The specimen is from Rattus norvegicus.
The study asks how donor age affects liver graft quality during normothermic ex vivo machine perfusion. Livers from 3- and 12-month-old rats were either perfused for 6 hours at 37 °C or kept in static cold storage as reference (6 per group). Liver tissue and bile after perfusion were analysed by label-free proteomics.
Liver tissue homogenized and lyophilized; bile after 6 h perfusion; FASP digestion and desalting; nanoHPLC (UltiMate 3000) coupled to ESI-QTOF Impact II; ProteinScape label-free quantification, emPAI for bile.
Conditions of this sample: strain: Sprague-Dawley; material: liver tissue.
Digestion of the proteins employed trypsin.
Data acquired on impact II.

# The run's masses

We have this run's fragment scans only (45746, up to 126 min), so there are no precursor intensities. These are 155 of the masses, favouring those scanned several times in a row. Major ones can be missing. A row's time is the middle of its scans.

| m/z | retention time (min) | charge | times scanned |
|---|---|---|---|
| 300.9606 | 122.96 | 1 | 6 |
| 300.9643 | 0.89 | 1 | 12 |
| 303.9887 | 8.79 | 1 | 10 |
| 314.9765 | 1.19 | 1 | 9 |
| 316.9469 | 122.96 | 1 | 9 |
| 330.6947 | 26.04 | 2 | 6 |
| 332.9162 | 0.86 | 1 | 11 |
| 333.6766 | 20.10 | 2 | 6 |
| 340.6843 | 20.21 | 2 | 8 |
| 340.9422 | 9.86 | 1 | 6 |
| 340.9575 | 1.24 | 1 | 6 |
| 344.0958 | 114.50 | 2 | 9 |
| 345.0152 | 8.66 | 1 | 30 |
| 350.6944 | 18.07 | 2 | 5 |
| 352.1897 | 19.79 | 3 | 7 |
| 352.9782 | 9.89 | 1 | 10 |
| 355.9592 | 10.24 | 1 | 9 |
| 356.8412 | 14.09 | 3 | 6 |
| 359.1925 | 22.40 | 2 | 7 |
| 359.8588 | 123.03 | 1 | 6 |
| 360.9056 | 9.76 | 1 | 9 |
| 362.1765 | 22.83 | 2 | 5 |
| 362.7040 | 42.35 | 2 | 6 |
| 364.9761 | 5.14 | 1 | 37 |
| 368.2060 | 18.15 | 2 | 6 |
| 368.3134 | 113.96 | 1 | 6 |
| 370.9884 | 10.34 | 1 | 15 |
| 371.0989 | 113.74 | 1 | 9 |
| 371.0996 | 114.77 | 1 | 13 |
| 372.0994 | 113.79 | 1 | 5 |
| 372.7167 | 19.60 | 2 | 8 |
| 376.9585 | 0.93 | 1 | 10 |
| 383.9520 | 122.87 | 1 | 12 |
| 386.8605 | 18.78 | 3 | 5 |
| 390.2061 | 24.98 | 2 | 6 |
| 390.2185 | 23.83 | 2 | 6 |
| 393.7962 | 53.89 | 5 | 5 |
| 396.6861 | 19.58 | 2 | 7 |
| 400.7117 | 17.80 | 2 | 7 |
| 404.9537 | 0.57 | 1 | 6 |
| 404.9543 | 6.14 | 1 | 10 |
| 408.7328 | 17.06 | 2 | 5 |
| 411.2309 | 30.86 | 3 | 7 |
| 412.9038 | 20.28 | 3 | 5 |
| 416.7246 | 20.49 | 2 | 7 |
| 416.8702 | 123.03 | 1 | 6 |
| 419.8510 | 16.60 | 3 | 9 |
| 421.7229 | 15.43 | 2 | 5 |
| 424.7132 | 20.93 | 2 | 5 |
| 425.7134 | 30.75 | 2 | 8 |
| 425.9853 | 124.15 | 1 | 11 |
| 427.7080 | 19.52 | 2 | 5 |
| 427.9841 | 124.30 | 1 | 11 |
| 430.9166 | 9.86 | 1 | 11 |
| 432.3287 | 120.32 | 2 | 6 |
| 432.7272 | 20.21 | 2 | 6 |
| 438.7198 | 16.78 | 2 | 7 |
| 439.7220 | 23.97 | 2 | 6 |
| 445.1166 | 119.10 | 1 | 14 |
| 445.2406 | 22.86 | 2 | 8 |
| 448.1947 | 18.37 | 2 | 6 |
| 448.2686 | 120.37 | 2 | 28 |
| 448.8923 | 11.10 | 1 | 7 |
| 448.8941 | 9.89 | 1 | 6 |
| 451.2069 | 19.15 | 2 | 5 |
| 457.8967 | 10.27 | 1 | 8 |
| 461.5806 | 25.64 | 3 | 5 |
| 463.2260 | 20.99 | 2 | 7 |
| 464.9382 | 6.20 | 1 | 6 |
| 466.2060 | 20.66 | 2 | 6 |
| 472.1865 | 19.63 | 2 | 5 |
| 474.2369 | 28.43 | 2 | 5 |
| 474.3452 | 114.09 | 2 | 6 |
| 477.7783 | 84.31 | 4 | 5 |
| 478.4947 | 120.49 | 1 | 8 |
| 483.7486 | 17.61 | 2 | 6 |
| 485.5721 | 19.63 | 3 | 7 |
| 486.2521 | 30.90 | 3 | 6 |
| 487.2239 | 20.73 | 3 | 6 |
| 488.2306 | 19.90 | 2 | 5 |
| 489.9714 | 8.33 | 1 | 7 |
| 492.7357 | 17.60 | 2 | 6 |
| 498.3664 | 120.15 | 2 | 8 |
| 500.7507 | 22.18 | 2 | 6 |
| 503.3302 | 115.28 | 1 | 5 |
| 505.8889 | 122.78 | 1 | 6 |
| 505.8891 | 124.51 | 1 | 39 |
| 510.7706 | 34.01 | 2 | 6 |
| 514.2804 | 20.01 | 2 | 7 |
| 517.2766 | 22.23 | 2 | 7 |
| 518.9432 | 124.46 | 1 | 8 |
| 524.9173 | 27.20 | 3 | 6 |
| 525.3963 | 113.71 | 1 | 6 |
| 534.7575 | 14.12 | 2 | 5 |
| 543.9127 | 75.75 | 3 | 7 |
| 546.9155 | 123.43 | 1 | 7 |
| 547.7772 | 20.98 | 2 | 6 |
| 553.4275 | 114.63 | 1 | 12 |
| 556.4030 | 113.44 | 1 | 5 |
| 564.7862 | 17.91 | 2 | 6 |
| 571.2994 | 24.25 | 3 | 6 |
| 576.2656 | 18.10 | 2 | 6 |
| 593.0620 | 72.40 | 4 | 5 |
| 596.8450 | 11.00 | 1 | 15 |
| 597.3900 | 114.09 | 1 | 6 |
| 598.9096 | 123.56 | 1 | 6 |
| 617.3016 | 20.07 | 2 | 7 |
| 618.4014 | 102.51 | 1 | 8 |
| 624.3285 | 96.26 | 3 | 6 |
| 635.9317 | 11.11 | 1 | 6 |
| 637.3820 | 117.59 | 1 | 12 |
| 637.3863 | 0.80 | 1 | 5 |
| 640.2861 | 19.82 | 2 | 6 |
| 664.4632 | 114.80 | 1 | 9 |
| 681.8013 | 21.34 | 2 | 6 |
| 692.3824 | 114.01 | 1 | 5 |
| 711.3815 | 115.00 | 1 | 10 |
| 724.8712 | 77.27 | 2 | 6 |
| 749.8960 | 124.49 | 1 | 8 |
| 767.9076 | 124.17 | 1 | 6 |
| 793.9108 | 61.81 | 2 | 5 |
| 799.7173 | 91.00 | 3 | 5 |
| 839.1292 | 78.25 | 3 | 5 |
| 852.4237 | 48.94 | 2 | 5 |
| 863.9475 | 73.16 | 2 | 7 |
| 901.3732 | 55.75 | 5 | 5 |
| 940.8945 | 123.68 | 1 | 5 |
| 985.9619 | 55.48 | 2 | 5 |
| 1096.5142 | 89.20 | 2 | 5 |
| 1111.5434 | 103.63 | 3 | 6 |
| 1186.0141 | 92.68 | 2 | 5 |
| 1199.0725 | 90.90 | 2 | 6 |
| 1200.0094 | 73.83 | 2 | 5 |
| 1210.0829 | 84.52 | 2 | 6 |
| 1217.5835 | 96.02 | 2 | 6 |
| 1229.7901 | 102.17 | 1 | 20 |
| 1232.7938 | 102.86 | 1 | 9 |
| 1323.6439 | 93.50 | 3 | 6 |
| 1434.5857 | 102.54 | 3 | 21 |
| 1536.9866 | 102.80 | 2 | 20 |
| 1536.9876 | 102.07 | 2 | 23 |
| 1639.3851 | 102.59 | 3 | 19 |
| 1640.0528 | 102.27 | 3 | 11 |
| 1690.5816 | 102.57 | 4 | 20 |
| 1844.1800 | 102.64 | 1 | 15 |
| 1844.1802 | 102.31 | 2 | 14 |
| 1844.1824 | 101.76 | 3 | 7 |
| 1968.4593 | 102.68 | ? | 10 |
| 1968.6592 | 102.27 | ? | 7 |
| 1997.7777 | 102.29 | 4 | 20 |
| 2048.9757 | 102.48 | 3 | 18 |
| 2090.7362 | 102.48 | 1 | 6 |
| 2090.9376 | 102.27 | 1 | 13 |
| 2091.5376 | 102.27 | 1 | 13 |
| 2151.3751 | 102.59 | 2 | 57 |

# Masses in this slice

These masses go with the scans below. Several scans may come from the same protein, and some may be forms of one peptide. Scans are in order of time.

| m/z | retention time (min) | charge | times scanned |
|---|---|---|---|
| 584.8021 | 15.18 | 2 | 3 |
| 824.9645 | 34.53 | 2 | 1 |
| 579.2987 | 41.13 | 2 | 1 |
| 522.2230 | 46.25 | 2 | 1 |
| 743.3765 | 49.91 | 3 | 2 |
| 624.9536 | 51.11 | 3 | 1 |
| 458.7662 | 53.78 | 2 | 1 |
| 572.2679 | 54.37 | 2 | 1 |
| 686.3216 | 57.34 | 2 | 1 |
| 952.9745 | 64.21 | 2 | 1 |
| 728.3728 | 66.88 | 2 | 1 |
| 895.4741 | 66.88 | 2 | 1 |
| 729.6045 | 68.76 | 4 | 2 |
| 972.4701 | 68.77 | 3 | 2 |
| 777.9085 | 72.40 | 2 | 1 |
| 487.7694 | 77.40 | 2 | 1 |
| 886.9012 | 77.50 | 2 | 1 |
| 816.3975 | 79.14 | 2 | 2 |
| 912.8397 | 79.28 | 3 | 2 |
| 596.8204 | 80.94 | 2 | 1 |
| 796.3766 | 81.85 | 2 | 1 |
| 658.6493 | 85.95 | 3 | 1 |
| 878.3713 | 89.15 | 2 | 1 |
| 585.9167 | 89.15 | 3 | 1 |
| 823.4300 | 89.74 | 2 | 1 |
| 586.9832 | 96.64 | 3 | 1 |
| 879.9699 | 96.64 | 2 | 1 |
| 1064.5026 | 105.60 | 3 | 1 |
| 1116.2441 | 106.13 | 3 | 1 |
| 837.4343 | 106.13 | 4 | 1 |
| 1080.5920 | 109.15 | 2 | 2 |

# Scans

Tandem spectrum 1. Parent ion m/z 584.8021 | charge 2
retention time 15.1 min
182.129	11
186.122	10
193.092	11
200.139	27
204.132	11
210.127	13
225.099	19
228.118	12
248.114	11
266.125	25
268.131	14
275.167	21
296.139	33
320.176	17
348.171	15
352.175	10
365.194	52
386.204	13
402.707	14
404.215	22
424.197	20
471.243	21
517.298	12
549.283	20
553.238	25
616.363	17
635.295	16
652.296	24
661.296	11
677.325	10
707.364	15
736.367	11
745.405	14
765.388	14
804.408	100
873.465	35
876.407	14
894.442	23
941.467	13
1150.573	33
Leading candidate: ASHQEVLEAGK (0.99)
Labelled peaks: 873.465 y8; 296.139 b3; 553.238 b5; 652.296 b6; 894.442 b8; 404.215 y4; 275.167 y3; 471.243 int(EVLE); 424.197 b4; 549.283 y10^2; 616.363 y6; 876.407 b8-H2O; 765.388 b7; 745.405 y7; 386.204 y4-H2O; 517.298 y5; 204.132 y2; 186.122 y2-H2O

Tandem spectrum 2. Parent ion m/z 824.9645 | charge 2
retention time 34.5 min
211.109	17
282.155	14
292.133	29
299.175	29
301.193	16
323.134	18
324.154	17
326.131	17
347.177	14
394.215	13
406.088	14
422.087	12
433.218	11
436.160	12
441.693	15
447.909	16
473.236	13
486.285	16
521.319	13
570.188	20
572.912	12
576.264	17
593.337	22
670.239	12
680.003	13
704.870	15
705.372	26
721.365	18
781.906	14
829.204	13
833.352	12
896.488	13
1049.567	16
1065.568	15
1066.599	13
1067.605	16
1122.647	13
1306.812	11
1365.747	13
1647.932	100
Leading candidate: not identified

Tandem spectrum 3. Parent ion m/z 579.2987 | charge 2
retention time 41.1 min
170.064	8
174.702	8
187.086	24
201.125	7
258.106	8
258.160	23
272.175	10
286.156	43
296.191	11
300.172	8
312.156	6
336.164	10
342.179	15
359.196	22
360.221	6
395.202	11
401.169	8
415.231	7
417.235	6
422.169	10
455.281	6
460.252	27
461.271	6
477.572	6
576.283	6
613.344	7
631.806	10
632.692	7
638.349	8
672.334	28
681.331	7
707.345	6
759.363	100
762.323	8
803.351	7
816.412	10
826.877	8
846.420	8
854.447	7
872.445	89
Leading candidate: VWISPDTPSR (0.90)
Labelled peaks: 759.363 y7; 872.445 y8; 286.156 b2; 672.334 y6; 460.252 y4; 258.160 a2; 342.179 y3-NH3; 272.175 int(WI-CO); 401.169 int(SPDT); 300.172 int(WI); 854.447 y8-H2O; 201.125 int(IS)

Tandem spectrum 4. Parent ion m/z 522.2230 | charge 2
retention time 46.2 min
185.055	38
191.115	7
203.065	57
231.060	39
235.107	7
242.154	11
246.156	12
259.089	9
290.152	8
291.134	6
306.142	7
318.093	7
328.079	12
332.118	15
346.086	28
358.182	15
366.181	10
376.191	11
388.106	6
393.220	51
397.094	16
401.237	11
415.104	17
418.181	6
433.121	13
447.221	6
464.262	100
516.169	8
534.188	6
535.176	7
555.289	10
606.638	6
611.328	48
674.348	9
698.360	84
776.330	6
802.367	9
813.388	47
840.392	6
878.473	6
Leading candidate: DDDSFAFAR (0.99)
Labelled peaks: 464.262 y4; 698.360 y6; 203.065 a2; 393.220 y3; 611.328 y5; 813.388 y7; 231.060 b2; 346.086 b3; 415.104 b4-H2O; 433.121 b4; 328.079 b3-H2O; 246.156 y2; 366.181 int(FAF); 235.107 int(SF); 306.142 int(SFA); 318.093 a3

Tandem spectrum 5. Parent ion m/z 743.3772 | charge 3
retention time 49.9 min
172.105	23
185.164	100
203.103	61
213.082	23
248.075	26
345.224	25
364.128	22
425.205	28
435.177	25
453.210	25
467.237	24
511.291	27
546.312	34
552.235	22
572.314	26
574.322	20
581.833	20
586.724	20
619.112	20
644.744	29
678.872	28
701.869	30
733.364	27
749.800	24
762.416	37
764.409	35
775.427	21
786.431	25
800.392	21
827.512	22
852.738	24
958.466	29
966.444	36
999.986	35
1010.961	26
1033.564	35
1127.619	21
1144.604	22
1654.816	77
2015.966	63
Leading candidate: LVTEMGTYATQSALSSSRPTK (0.90)
Labelled peaks: 185.164 a2; 1654.816 y16; 2015.966 y19; 762.416 y7; 966.444 b9; 999.986 y19-NH3^2; 1033.564 y10; 572.314 y11-H2O^2; 1144.604 y11-NH3

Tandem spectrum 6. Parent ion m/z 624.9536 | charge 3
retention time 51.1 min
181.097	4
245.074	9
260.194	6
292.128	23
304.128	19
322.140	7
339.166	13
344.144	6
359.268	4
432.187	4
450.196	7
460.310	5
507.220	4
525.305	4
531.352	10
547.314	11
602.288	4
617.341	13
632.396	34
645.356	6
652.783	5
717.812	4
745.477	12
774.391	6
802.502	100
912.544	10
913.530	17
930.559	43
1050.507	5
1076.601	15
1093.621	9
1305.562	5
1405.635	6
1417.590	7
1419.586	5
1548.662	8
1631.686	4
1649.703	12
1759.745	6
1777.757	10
Leading candidate: unidentified

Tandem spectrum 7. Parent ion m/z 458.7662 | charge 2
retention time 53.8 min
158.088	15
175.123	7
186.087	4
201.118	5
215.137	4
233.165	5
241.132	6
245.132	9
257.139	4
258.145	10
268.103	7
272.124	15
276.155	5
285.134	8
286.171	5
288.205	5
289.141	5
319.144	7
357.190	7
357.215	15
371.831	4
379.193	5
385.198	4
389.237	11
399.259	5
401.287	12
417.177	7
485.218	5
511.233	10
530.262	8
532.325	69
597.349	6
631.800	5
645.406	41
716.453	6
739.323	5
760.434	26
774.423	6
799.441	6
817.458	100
Leading candidate: VGDIMLIR (0.99)
Labelled peaks: 817.458 y7; 532.325 y4; 645.406 y5; 760.434 y6; 272.124 b3; 401.287 y3; 245.132 int(IM); 417.177 int(GDIM); 799.441 y7-H2O; 288.205 y2

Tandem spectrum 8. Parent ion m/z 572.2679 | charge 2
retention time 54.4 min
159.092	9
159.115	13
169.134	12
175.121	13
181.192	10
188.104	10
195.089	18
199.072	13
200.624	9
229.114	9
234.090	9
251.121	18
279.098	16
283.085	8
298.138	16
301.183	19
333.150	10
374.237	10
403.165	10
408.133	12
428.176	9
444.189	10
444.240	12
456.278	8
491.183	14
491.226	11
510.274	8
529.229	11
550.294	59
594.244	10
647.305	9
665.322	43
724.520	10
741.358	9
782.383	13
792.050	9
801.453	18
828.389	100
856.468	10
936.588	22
Leading candidate: ESVYDEFVR (0.99)
Labelled peaks: 828.389 y6; 550.294 y4; 665.322 y5; 298.138 b3-H2O; 279.098 int(YD); 175.121 y1; 199.072 b2-H2O; 594.244 b5; 647.305 y5-H2O

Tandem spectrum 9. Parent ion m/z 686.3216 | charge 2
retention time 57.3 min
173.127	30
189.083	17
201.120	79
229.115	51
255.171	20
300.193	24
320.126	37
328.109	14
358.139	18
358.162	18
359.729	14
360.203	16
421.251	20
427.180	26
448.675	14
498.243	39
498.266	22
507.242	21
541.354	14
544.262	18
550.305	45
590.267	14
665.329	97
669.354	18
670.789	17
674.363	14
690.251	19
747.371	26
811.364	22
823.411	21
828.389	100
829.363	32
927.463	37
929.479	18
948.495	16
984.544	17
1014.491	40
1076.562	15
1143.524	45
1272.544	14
Relative to scan 8, this peptide measures about 228.11 Da heavier. Shared peaks include scan 8's y4, y5 and y6.
Leading candidate: VEESVYDEFVR (0.99)
Labelled peaks: 828.389 y6; 665.329 y5; 201.120 a2; 229.115 b2; 1143.524 y9; 550.305 y4; 1014.491 y8; 927.463 y7; 427.180 b4-H2O; 811.364 y6-NH3; 421.251 y3; 544.262 b5; 358.162 b3

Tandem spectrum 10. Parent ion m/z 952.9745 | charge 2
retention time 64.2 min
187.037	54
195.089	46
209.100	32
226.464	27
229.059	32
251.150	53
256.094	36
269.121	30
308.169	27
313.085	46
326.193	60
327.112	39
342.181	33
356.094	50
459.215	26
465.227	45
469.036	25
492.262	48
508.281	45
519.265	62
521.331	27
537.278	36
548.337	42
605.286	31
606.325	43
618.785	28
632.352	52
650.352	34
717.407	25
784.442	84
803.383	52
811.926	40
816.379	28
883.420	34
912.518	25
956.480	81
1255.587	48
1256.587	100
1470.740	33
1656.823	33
Leading candidate: IHGQTIPSDGDIFTFTR (0.90)
Labelled peaks: 784.442 y6; 956.480 y8; 519.265 b5-H2O; 251.150 b2; 632.352 b6-H2O; 1255.587 y11; 537.278 b5; 650.352 b6; 308.169 b3

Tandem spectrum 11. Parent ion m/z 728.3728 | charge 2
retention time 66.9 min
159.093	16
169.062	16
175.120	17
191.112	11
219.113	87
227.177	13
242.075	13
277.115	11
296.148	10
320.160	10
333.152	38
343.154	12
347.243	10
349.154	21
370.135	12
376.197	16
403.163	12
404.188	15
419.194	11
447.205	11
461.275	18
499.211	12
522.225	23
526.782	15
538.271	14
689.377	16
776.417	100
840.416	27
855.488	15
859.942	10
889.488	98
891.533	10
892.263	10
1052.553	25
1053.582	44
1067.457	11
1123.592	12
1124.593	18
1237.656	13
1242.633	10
Leading candidate: FANAYLSDLGGSIK (0.99)
Labelled peaks: 776.417 y8; 889.488 y9; 219.113 b2; 333.152 b3; 1052.553 y10; 461.275 y5; 376.197 a4; 689.377 y7; 404.188 b4; 526.782 y10^2; 1237.656 y12; 1123.592 y11

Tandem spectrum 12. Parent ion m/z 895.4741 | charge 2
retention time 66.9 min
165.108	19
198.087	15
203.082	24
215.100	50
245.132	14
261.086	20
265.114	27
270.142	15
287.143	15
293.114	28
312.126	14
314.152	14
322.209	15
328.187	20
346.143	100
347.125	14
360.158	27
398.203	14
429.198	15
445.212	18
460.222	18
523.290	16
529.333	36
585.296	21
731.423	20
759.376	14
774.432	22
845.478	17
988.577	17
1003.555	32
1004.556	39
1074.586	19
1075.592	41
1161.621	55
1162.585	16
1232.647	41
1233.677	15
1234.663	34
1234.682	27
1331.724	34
Leading candidate: VDMLVASAGTGGTITGIAR (0.90)
Labelled peaks: 346.143 b3; 1161.621 y13; 215.100 b2; 1232.647 y14; 1004.556 y11 iso1; 1331.724 y15; 1003.555 y11; 360.158 int(DML); 1074.586 y12; 845.478 y9

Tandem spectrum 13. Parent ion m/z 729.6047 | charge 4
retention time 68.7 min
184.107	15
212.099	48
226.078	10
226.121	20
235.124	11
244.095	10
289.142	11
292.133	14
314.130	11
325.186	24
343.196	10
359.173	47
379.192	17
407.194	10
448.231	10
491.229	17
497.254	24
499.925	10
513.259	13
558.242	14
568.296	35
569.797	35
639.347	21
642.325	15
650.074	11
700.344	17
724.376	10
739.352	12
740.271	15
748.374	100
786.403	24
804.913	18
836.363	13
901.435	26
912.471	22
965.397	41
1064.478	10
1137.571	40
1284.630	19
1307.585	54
Leading candidate: LTQPQAFDYNEIPNFPQSTVQGHAGR (0.90)
Labelled peaks: 748.374 y14^2; 1307.585 b11; 359.173 int(PNF); 1137.571 y11; 901.435 b8; 786.403 b7; 325.186 b3-H2O; 497.254 y5; 912.471 y9; 639.347 b6; 1284.630 y12; 804.913 y15^2; 448.231 y9-NH3^2; 724.376 y7; 343.196 b3

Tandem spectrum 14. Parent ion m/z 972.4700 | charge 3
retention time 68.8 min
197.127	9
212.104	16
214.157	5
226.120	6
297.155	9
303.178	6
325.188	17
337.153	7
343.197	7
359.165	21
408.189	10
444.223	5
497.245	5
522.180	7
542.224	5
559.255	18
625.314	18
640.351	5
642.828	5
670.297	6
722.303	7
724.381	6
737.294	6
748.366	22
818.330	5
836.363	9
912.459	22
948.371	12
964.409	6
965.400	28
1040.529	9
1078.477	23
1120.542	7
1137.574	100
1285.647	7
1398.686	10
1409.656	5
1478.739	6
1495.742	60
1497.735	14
Same neutral mass as scan 13, in a different charge state and at about the same time. The peaks in common include scan 13's b3, y7, y9, y11 and y14^2.
Leading candidate: LTQPQAFDYNEIPNFPQSTVQGHAGR (0.90)
Labelled peaks: 1137.574 y11; 1495.742 y14; 748.366 y14^2; 912.459 y9; 625.314 y6; 325.188 b3-H2O; 212.104 int(PN); 1398.686 y13; 297.155 int(PQA); 1040.529 y10; 197.127 b2-H2O; 522.180 int(DYNE); 343.197 b3; 1120.542 y11-NH3; 1478.739 y14-NH3; 226.120 int(QP); 724.381 y7; 303.178 y3; 444.223 int(PQAF); 642.828 y12^2

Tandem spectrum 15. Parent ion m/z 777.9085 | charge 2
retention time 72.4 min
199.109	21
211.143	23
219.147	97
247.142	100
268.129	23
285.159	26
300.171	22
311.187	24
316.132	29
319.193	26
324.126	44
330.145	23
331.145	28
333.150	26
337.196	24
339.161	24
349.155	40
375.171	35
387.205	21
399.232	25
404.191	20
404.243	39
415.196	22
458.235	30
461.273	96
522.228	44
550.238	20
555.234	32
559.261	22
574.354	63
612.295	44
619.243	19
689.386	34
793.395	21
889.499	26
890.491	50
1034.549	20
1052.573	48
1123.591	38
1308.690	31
Against scan 11, the neutral mass is about 99.07 Da heavier. Shared peaks include scan 11's y5, y7, y9, y10 and y11.
Leading candidate: VFANAYLSDLGGSIK (0.99)
Labelled peaks: 247.142 b2; 219.147 a2; 461.273 y5; 574.354 y6; 1052.573 y10; 404.243 y4; 1123.591 y11; 689.386 y7; 1308.690 y13; 889.499 y9; 415.196 b4-NH3; 300.171 b3-H2O; 404.191 int(FANA); 1034.549 y10-H2O

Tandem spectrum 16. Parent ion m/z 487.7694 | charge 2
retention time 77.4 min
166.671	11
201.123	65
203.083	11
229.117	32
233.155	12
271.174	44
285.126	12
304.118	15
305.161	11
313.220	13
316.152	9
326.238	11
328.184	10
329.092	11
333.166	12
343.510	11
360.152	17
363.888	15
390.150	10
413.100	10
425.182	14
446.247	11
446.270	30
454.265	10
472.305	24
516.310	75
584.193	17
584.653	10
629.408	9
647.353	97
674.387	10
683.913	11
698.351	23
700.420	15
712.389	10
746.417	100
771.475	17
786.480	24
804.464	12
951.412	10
Leading candidate: DLVMDILR (0.50)
Labelled peaks: 746.417 y6; 647.353 y5; 516.310 y4; 201.123 a2; 271.174 y2-NH3; 229.117 b2; 328.184 b3

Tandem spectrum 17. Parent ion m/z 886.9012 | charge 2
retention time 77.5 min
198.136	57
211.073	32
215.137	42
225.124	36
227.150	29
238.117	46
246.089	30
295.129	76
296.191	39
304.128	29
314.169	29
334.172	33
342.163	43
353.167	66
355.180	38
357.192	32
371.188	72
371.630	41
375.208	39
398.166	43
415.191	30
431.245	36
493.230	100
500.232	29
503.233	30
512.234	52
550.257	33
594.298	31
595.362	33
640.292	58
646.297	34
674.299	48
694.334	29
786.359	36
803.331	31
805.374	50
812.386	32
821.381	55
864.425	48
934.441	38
Leading candidate: ELQEGTYIMSAGPTFE (0.90)
Labelled peaks: 493.230 y4; 295.129 y2; 371.188 b3; 640.292 b6-H2O; 821.381 b7; 215.137 a2; 934.441 b8; 225.124 b2-H2O; 550.257 y5; 500.232 b4

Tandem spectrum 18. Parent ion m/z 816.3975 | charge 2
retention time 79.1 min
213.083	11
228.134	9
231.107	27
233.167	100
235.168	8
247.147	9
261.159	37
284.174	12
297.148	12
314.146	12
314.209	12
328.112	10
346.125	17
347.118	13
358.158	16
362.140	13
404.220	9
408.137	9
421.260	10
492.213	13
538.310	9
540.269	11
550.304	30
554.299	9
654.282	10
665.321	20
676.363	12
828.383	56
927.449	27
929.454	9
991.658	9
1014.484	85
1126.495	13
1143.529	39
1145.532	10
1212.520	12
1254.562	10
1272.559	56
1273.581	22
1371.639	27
Against scan 9, this peptide measures about 260.15 Da heavier. The peaks in common include that scan's y3, y4, y5, y6, y7, y8 and y9.
Leading candidate: IFVEESVYDEFVR (0.99)
Labelled peaks: 233.167 a2; 1014.484 y8; 1272.559 y10; 828.383 y6; 1143.529 y9; 261.159 b2; 550.304 y4; 927.449 y7; 1371.639 y11; 665.321 y5; 346.125 int(EES); 358.158 int(VEE); 1126.495 y9-NH3; 421.260 y3; 1254.562 y10-H2O; 328.112 int(EES-H2O); 408.137 int(YDE)

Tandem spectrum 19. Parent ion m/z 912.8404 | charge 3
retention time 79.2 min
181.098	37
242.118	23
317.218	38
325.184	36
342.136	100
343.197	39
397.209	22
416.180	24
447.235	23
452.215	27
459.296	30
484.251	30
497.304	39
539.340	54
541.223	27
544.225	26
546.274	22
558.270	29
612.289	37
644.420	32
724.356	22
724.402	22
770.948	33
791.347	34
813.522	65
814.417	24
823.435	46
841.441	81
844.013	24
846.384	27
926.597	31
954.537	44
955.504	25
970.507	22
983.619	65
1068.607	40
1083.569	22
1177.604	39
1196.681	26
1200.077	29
Leading candidate: AGTLKPGDTIIEPTSGNTGIGLALAAAVK (0.90)
Labelled peaks: 841.441 b9; 983.619 y11; 813.522 y9; 823.435 b9-H2O; 954.537 b10; 343.197 b4; 317.218 y3; 325.184 b4-H2O; 770.948 y17^2; 926.597 y10; 459.296 y5

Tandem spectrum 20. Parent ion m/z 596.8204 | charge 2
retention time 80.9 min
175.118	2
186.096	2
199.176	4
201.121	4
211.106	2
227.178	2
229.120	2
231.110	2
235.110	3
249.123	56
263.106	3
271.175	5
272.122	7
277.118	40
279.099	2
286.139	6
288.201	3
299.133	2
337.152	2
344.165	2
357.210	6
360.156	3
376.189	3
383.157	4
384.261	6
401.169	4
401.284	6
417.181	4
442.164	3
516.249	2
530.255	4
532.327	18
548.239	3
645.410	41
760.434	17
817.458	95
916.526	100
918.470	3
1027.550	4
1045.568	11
Relative to scan 7, the neutral mass is about 276.11 Da heavier. Recurring here: scan 7's y2, y3, y4, y5, y6 and y7. Shifted by that mass: scan 7's b3 to 548.239 (b5 here).
Leading candidate: FEVGDIMLIR (0.99)
Labelled peaks: 916.526 y8; 817.458 y7; 249.123 a2; 645.410 y5; 277.118 b2; 532.327 y4; 760.434 y6; 1045.568 y9; 272.122 int(VGD); 286.139 int(EVG); 384.261 y3-NH3; 401.284 y3; 271.175 y2-NH3; 1027.550 y9-H2O; 417.181 int(GDIM); 376.189 b3; 288.201 y2; 360.156 int(DIM); 548.239 b5; 175.118 y1

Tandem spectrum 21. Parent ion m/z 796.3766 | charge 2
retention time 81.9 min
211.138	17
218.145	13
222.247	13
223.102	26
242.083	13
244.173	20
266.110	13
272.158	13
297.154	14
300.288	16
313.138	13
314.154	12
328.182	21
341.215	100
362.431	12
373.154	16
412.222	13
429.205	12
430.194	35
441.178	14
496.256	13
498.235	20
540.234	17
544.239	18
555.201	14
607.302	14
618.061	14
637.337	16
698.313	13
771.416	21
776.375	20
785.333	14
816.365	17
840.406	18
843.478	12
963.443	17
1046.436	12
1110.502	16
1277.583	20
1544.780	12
Leading candidate: no reliable match

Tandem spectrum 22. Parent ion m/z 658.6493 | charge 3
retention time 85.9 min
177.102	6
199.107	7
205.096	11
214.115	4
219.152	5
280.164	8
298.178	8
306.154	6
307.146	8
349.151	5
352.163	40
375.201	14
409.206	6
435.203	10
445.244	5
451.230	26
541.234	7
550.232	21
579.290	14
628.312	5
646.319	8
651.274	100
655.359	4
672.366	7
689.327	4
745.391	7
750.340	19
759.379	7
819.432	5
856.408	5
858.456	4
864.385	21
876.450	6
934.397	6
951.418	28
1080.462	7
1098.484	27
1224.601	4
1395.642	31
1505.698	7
Leading candidate: GFFVQPTVFSNVTDEMR (0.99)
Labelled peaks: 651.274 y5; 352.163 b3; 1395.642 y12; 951.418 y8; 1098.484 y9; 451.230 b4; 550.232 y4; 864.385 y7; 750.340 y6; 375.201 int(FVQ); 579.290 b5; 205.096 b2; 435.203 y3; 646.319 int(PTVFSN); 1080.462 y9-H2O; 199.107 int(PT); 1505.698 y13-H2O; 759.379 b7-H2O; 541.234 y9-NH3^2; 177.102 a2; 306.154 y2; 876.450 b8; 934.397 y8-NH3; 349.151 int(FSN); 445.244 int(PTVF); 689.327 y12-H2O^2; 858.456 b8-H2O; 1224.601 b11

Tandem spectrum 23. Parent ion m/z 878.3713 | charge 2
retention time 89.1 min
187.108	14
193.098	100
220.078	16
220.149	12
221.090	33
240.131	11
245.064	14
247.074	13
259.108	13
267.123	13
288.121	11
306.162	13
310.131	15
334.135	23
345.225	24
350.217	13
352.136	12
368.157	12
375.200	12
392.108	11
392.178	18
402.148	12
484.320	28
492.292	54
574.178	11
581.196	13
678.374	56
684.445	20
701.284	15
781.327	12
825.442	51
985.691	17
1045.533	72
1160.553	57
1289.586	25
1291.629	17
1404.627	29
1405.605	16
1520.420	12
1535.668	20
Leading candidate: GYMDEDGYFWFVAR (0.99)
Labelled peaks: 193.098 a2; 1045.533 y8; 1160.553 y9; 678.374 y5; 492.292 y4; 825.442 y6; 221.090 b2; 1404.627 y11; 1289.586 y10; 345.225 y3; 1535.668 y12; 247.074 int(MD); 352.136 b3

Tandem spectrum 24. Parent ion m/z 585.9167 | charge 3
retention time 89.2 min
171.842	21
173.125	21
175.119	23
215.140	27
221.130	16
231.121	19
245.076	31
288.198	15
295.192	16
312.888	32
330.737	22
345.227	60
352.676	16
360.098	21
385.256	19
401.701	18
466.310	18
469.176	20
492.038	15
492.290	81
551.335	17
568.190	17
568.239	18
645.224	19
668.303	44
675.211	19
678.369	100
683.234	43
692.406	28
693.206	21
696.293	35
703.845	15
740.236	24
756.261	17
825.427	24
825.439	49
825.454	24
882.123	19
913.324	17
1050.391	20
Same neutral mass as scan 23, at another charge and at about the same time. The peaks in common include that scan's y3, y4, y5 and y6.
Leading candidate: GYMDEDGYFWFVAR (0.90)
Labelled peaks: 678.369 y5; 492.290 y4; 345.227 y3; 825.439 y6; 175.119 y1; 693.206 b6-H2O

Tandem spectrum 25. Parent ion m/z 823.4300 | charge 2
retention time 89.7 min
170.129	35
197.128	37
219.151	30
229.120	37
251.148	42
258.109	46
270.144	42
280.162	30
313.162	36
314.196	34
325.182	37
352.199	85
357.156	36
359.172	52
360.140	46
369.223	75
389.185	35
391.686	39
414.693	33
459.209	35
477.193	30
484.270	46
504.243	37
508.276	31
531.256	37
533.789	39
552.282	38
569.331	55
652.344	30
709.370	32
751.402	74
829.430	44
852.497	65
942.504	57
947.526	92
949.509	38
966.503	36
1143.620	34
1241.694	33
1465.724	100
Leading candidate: EQFVSILMESIPPR (0.99)
Labelled peaks: 352.199 y3-NH3; 369.223 y3; 942.504 y8; 569.331 y5; 258.109 b2; 829.430 y7; 504.243 b4; 1241.694 y11

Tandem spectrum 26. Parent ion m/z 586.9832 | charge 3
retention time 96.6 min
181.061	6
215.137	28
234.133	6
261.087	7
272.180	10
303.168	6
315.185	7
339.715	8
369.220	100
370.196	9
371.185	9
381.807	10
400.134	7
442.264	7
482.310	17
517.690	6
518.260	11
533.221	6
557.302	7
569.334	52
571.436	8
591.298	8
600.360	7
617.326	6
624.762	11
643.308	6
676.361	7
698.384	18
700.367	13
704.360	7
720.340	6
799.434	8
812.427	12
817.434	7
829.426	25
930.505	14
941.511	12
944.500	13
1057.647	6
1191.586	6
Relative to scan 25, this peptide measures about 113.08 Da heavier. Shared peaks include that scan's y3, y5 and y7. Shifted by that mass: that scan's b2 to 371.185 (b3 here), b4 to 617.326 (b5 here).
Leading candidate: LEQFVSILMESIPPR (0.99)
Labelled peaks: 369.220 y3; 569.334 y5; 215.137 a2; 829.426 y7; 698.384 y6; 482.310 y4; 518.260 b4; 371.185 b3; 799.434 b7-H2O; 817.434 b7; 704.360 b6; 676.361 a6; 261.087 int(ME); 617.326 b5

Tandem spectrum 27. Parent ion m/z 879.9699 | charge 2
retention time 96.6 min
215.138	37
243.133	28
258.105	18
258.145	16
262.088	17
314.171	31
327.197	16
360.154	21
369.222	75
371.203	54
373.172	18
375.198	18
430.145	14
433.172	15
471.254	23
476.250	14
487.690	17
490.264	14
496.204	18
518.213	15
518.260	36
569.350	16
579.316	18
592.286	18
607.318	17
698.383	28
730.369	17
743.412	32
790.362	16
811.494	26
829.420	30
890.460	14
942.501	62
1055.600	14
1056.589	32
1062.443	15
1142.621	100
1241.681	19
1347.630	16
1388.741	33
The same neutral mass as scan 26, at another charge and at about the same time. The peaks in common include that scan's b4, y3, y6 and y7.
Leading candidate: LEQFVSILMESIPPR (0.99)
Labelled peaks: 1142.621 y10; 369.222 y3; 942.501 y8; 215.138 a2; 518.260 b4; 1388.741 y12; 829.420 y7; 243.133 b2; 698.383 y6; 1241.681 y11; 375.198 int(QFV); 569.350 y5; 490.264 a4; 1055.600 y9

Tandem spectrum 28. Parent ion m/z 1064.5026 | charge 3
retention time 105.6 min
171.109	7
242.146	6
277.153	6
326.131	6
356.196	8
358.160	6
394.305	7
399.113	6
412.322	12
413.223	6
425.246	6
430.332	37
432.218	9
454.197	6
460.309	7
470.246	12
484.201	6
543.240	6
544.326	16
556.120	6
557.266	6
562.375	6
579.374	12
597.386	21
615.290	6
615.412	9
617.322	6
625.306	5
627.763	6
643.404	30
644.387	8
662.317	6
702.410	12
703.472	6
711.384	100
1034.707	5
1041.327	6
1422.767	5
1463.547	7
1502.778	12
Leading candidate: AMEGLGMDEGDGEGNILPIMQSLMQNLLSK (0.60)
Labelled peaks: 1502.778 y13; 702.410 y6; 460.309 y4; 1463.547 b15

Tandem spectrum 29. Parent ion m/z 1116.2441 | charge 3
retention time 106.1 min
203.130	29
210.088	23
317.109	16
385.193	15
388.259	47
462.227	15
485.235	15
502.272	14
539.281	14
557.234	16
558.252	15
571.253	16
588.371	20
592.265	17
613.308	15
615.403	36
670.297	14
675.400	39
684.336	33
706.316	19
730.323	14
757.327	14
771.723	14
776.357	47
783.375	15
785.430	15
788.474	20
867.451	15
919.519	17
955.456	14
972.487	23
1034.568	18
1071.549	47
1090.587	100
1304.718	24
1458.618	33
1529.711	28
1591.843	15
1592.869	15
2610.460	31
Leading candidate: EKGFDQAPVVNESGAILGMVTLGNMLSSLLAGK (0.90)
Labelled peaks: 1090.587 y11; 1071.549 b10; 776.357 b7; 388.259 y4; 675.400 y7; 1529.711 b15; 1304.718 y13; 972.487 b9; 588.371 y6; 788.474 y8; 919.519 y9; 462.227 b4; 1591.843 y16; 539.281 int(PVVNE); 955.456 b9-NH3

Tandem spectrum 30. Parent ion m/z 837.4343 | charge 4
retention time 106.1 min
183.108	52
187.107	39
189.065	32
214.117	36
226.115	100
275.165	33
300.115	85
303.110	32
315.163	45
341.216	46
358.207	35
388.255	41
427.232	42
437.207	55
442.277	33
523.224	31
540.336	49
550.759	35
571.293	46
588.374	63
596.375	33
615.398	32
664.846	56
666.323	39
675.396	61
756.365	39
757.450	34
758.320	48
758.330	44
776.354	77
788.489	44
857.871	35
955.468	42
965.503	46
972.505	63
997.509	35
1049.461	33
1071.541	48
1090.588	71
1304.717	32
The same neutral mass as scan 29, in a different charge state and at about the same time. Recurring here: scan 29's b7, b10, y4, y6, y7, y8, y11 and y13.
Leading candidate: EKGFDQAPVVNESGAILGMVTLGNMLSSLLAGK (0.90)
Labelled peaks: 776.354 b7; 1090.588 y11; 588.374 y6; 675.396 y7; 437.207 b8^2; 1071.541 b10; 315.163 b3; 788.489 y8; 388.255 y4; 187.107 y2-NH3; 756.365 b15-H2O^2; 1304.717 y13; 303.110 int(GNM)

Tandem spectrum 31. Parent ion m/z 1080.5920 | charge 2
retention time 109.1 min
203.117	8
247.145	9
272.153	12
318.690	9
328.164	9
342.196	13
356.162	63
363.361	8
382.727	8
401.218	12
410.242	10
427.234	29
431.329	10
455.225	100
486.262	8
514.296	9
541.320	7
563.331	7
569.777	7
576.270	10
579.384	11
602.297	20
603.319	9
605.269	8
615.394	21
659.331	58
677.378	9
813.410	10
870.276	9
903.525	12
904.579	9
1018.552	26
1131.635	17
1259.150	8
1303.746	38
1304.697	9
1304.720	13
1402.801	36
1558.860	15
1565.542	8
Leading candidate: [Gln->pyro-Glu]-QLMVFGVVTAIDLLNFVAAR (0.99)
Labelled peaks: 455.225 b4; 356.162 b3; 659.331 b6; 1303.746 y12; 1402.801 y13; 427.234 a4; 1018.552 y9; 602.297 b5; 1131.635 y10; 1558.860 y15; 903.525 y8; 677.378 y6; 328.164 a3; 563.331 y5

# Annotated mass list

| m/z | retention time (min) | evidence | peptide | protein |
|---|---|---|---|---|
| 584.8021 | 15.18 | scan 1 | ASHQEVLEAGK | Pnp |
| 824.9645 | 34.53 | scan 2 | not assigned | - |
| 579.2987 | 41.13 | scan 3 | VWISPDTPSR | Cbs |
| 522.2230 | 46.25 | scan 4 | DDDSFAFAR | Cbs |
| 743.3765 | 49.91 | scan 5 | LVTEMGTYATQSALSSSRPTK | Copb1 |
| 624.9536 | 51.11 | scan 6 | not assigned | - |
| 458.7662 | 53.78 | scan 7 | VGDIMLIR | Pnp |
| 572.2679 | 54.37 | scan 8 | ESVYDEFVR | Aldh1a1 |
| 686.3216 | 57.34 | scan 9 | VEESVYDEFVR | Aldh1a1 |
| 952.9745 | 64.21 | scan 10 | IHGQTIPSDGDIFTFTR | Aldh1a1 |
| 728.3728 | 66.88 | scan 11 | FANAYLSDLGGSIK | Aldh1a1 |
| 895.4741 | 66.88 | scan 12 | VDMLVASAGTGGTITGIAR | Cbs |
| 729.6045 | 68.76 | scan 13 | LTQPQAFDYNEIPNFPQSTVQGHAGR | Pnp |
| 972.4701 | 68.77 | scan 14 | LTQPQAFDYNEIPNFPQSTVQGHAGR | Pnp |
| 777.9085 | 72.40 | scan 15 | VFANAYLSDLGGSIK | Aldh1a1 |
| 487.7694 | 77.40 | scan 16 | DLVMDILR (uncertain) | Copb1, if the peptide is right |
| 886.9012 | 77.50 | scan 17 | ELQEGTYIMSAGPTFE | Pnp |
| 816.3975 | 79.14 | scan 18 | IFVEESVYDEFVR | Aldh1a1 |
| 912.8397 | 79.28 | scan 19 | AGTLKPGDTIIEPTSGNTGIGLALAAAVK | Cbs |
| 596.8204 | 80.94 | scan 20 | FEVGDIMLIR | Pnp |
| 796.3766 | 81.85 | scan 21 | not assigned | - |
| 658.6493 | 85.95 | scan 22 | GFFVQPTVFSNVTDEMR | Aldh1a1 (or a close relative) |
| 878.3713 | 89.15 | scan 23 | GYMDEDGYFWFVAR | Acsm3 |
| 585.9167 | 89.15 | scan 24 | GYMDEDGYFWFVAR | Acsm3 |
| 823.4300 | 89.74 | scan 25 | EQFVSILMESIPPR | Pnp |
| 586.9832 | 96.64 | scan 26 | LEQFVSILMESIPPR | Pnp |
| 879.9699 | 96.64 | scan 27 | LEQFVSILMESIPPR | Pnp |
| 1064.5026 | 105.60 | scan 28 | AMEGLGMDEGDGEGNILPIMQSLMQNLLSK (uncertain) | Pex19, if the peptide is right |
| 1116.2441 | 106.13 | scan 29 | EKGFDQAPVVNESGAILGMVTLGNMLSSLLAGK | Cbs |
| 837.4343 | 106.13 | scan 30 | EKGFDQAPVVNESGAILGMVTLGNMLSSLLAGK | Cbs |
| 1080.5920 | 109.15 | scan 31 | [Gln->pyro-Glu]-QLMVFGVVTAIDLLNFVAAR | Cbs |

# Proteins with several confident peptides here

- Scans 1, 7, 13, 14, 17, 20, 25, 26 and 27: 7 peptides of Purine nucleoside phosphorylase (Pnp, P85973). These scans cover residues 42-67, 124-133, 186-201, 255-265 and 271-285 of its 289 residues.
- Scans 3, 4, 12, 19, 29, 30 and 31: 6 peptides of Cystathionine beta-synthase (Cbs, P32232). These scans cover residues 39-48, 130-158, 245-263, 325-333, 436-468 and 537-556 of its 561 residues.
- Scans 8, 9, 10, 11, 15, 18 and 22: 7 peptides of Aldehyde dehydrogenase 1A1 (Aldh1a1, P51647). These scans cover residues 114-128, 140-156, 309-321 and 379-395 of its 501 residues. 1 of the peptides could also come from a close relative.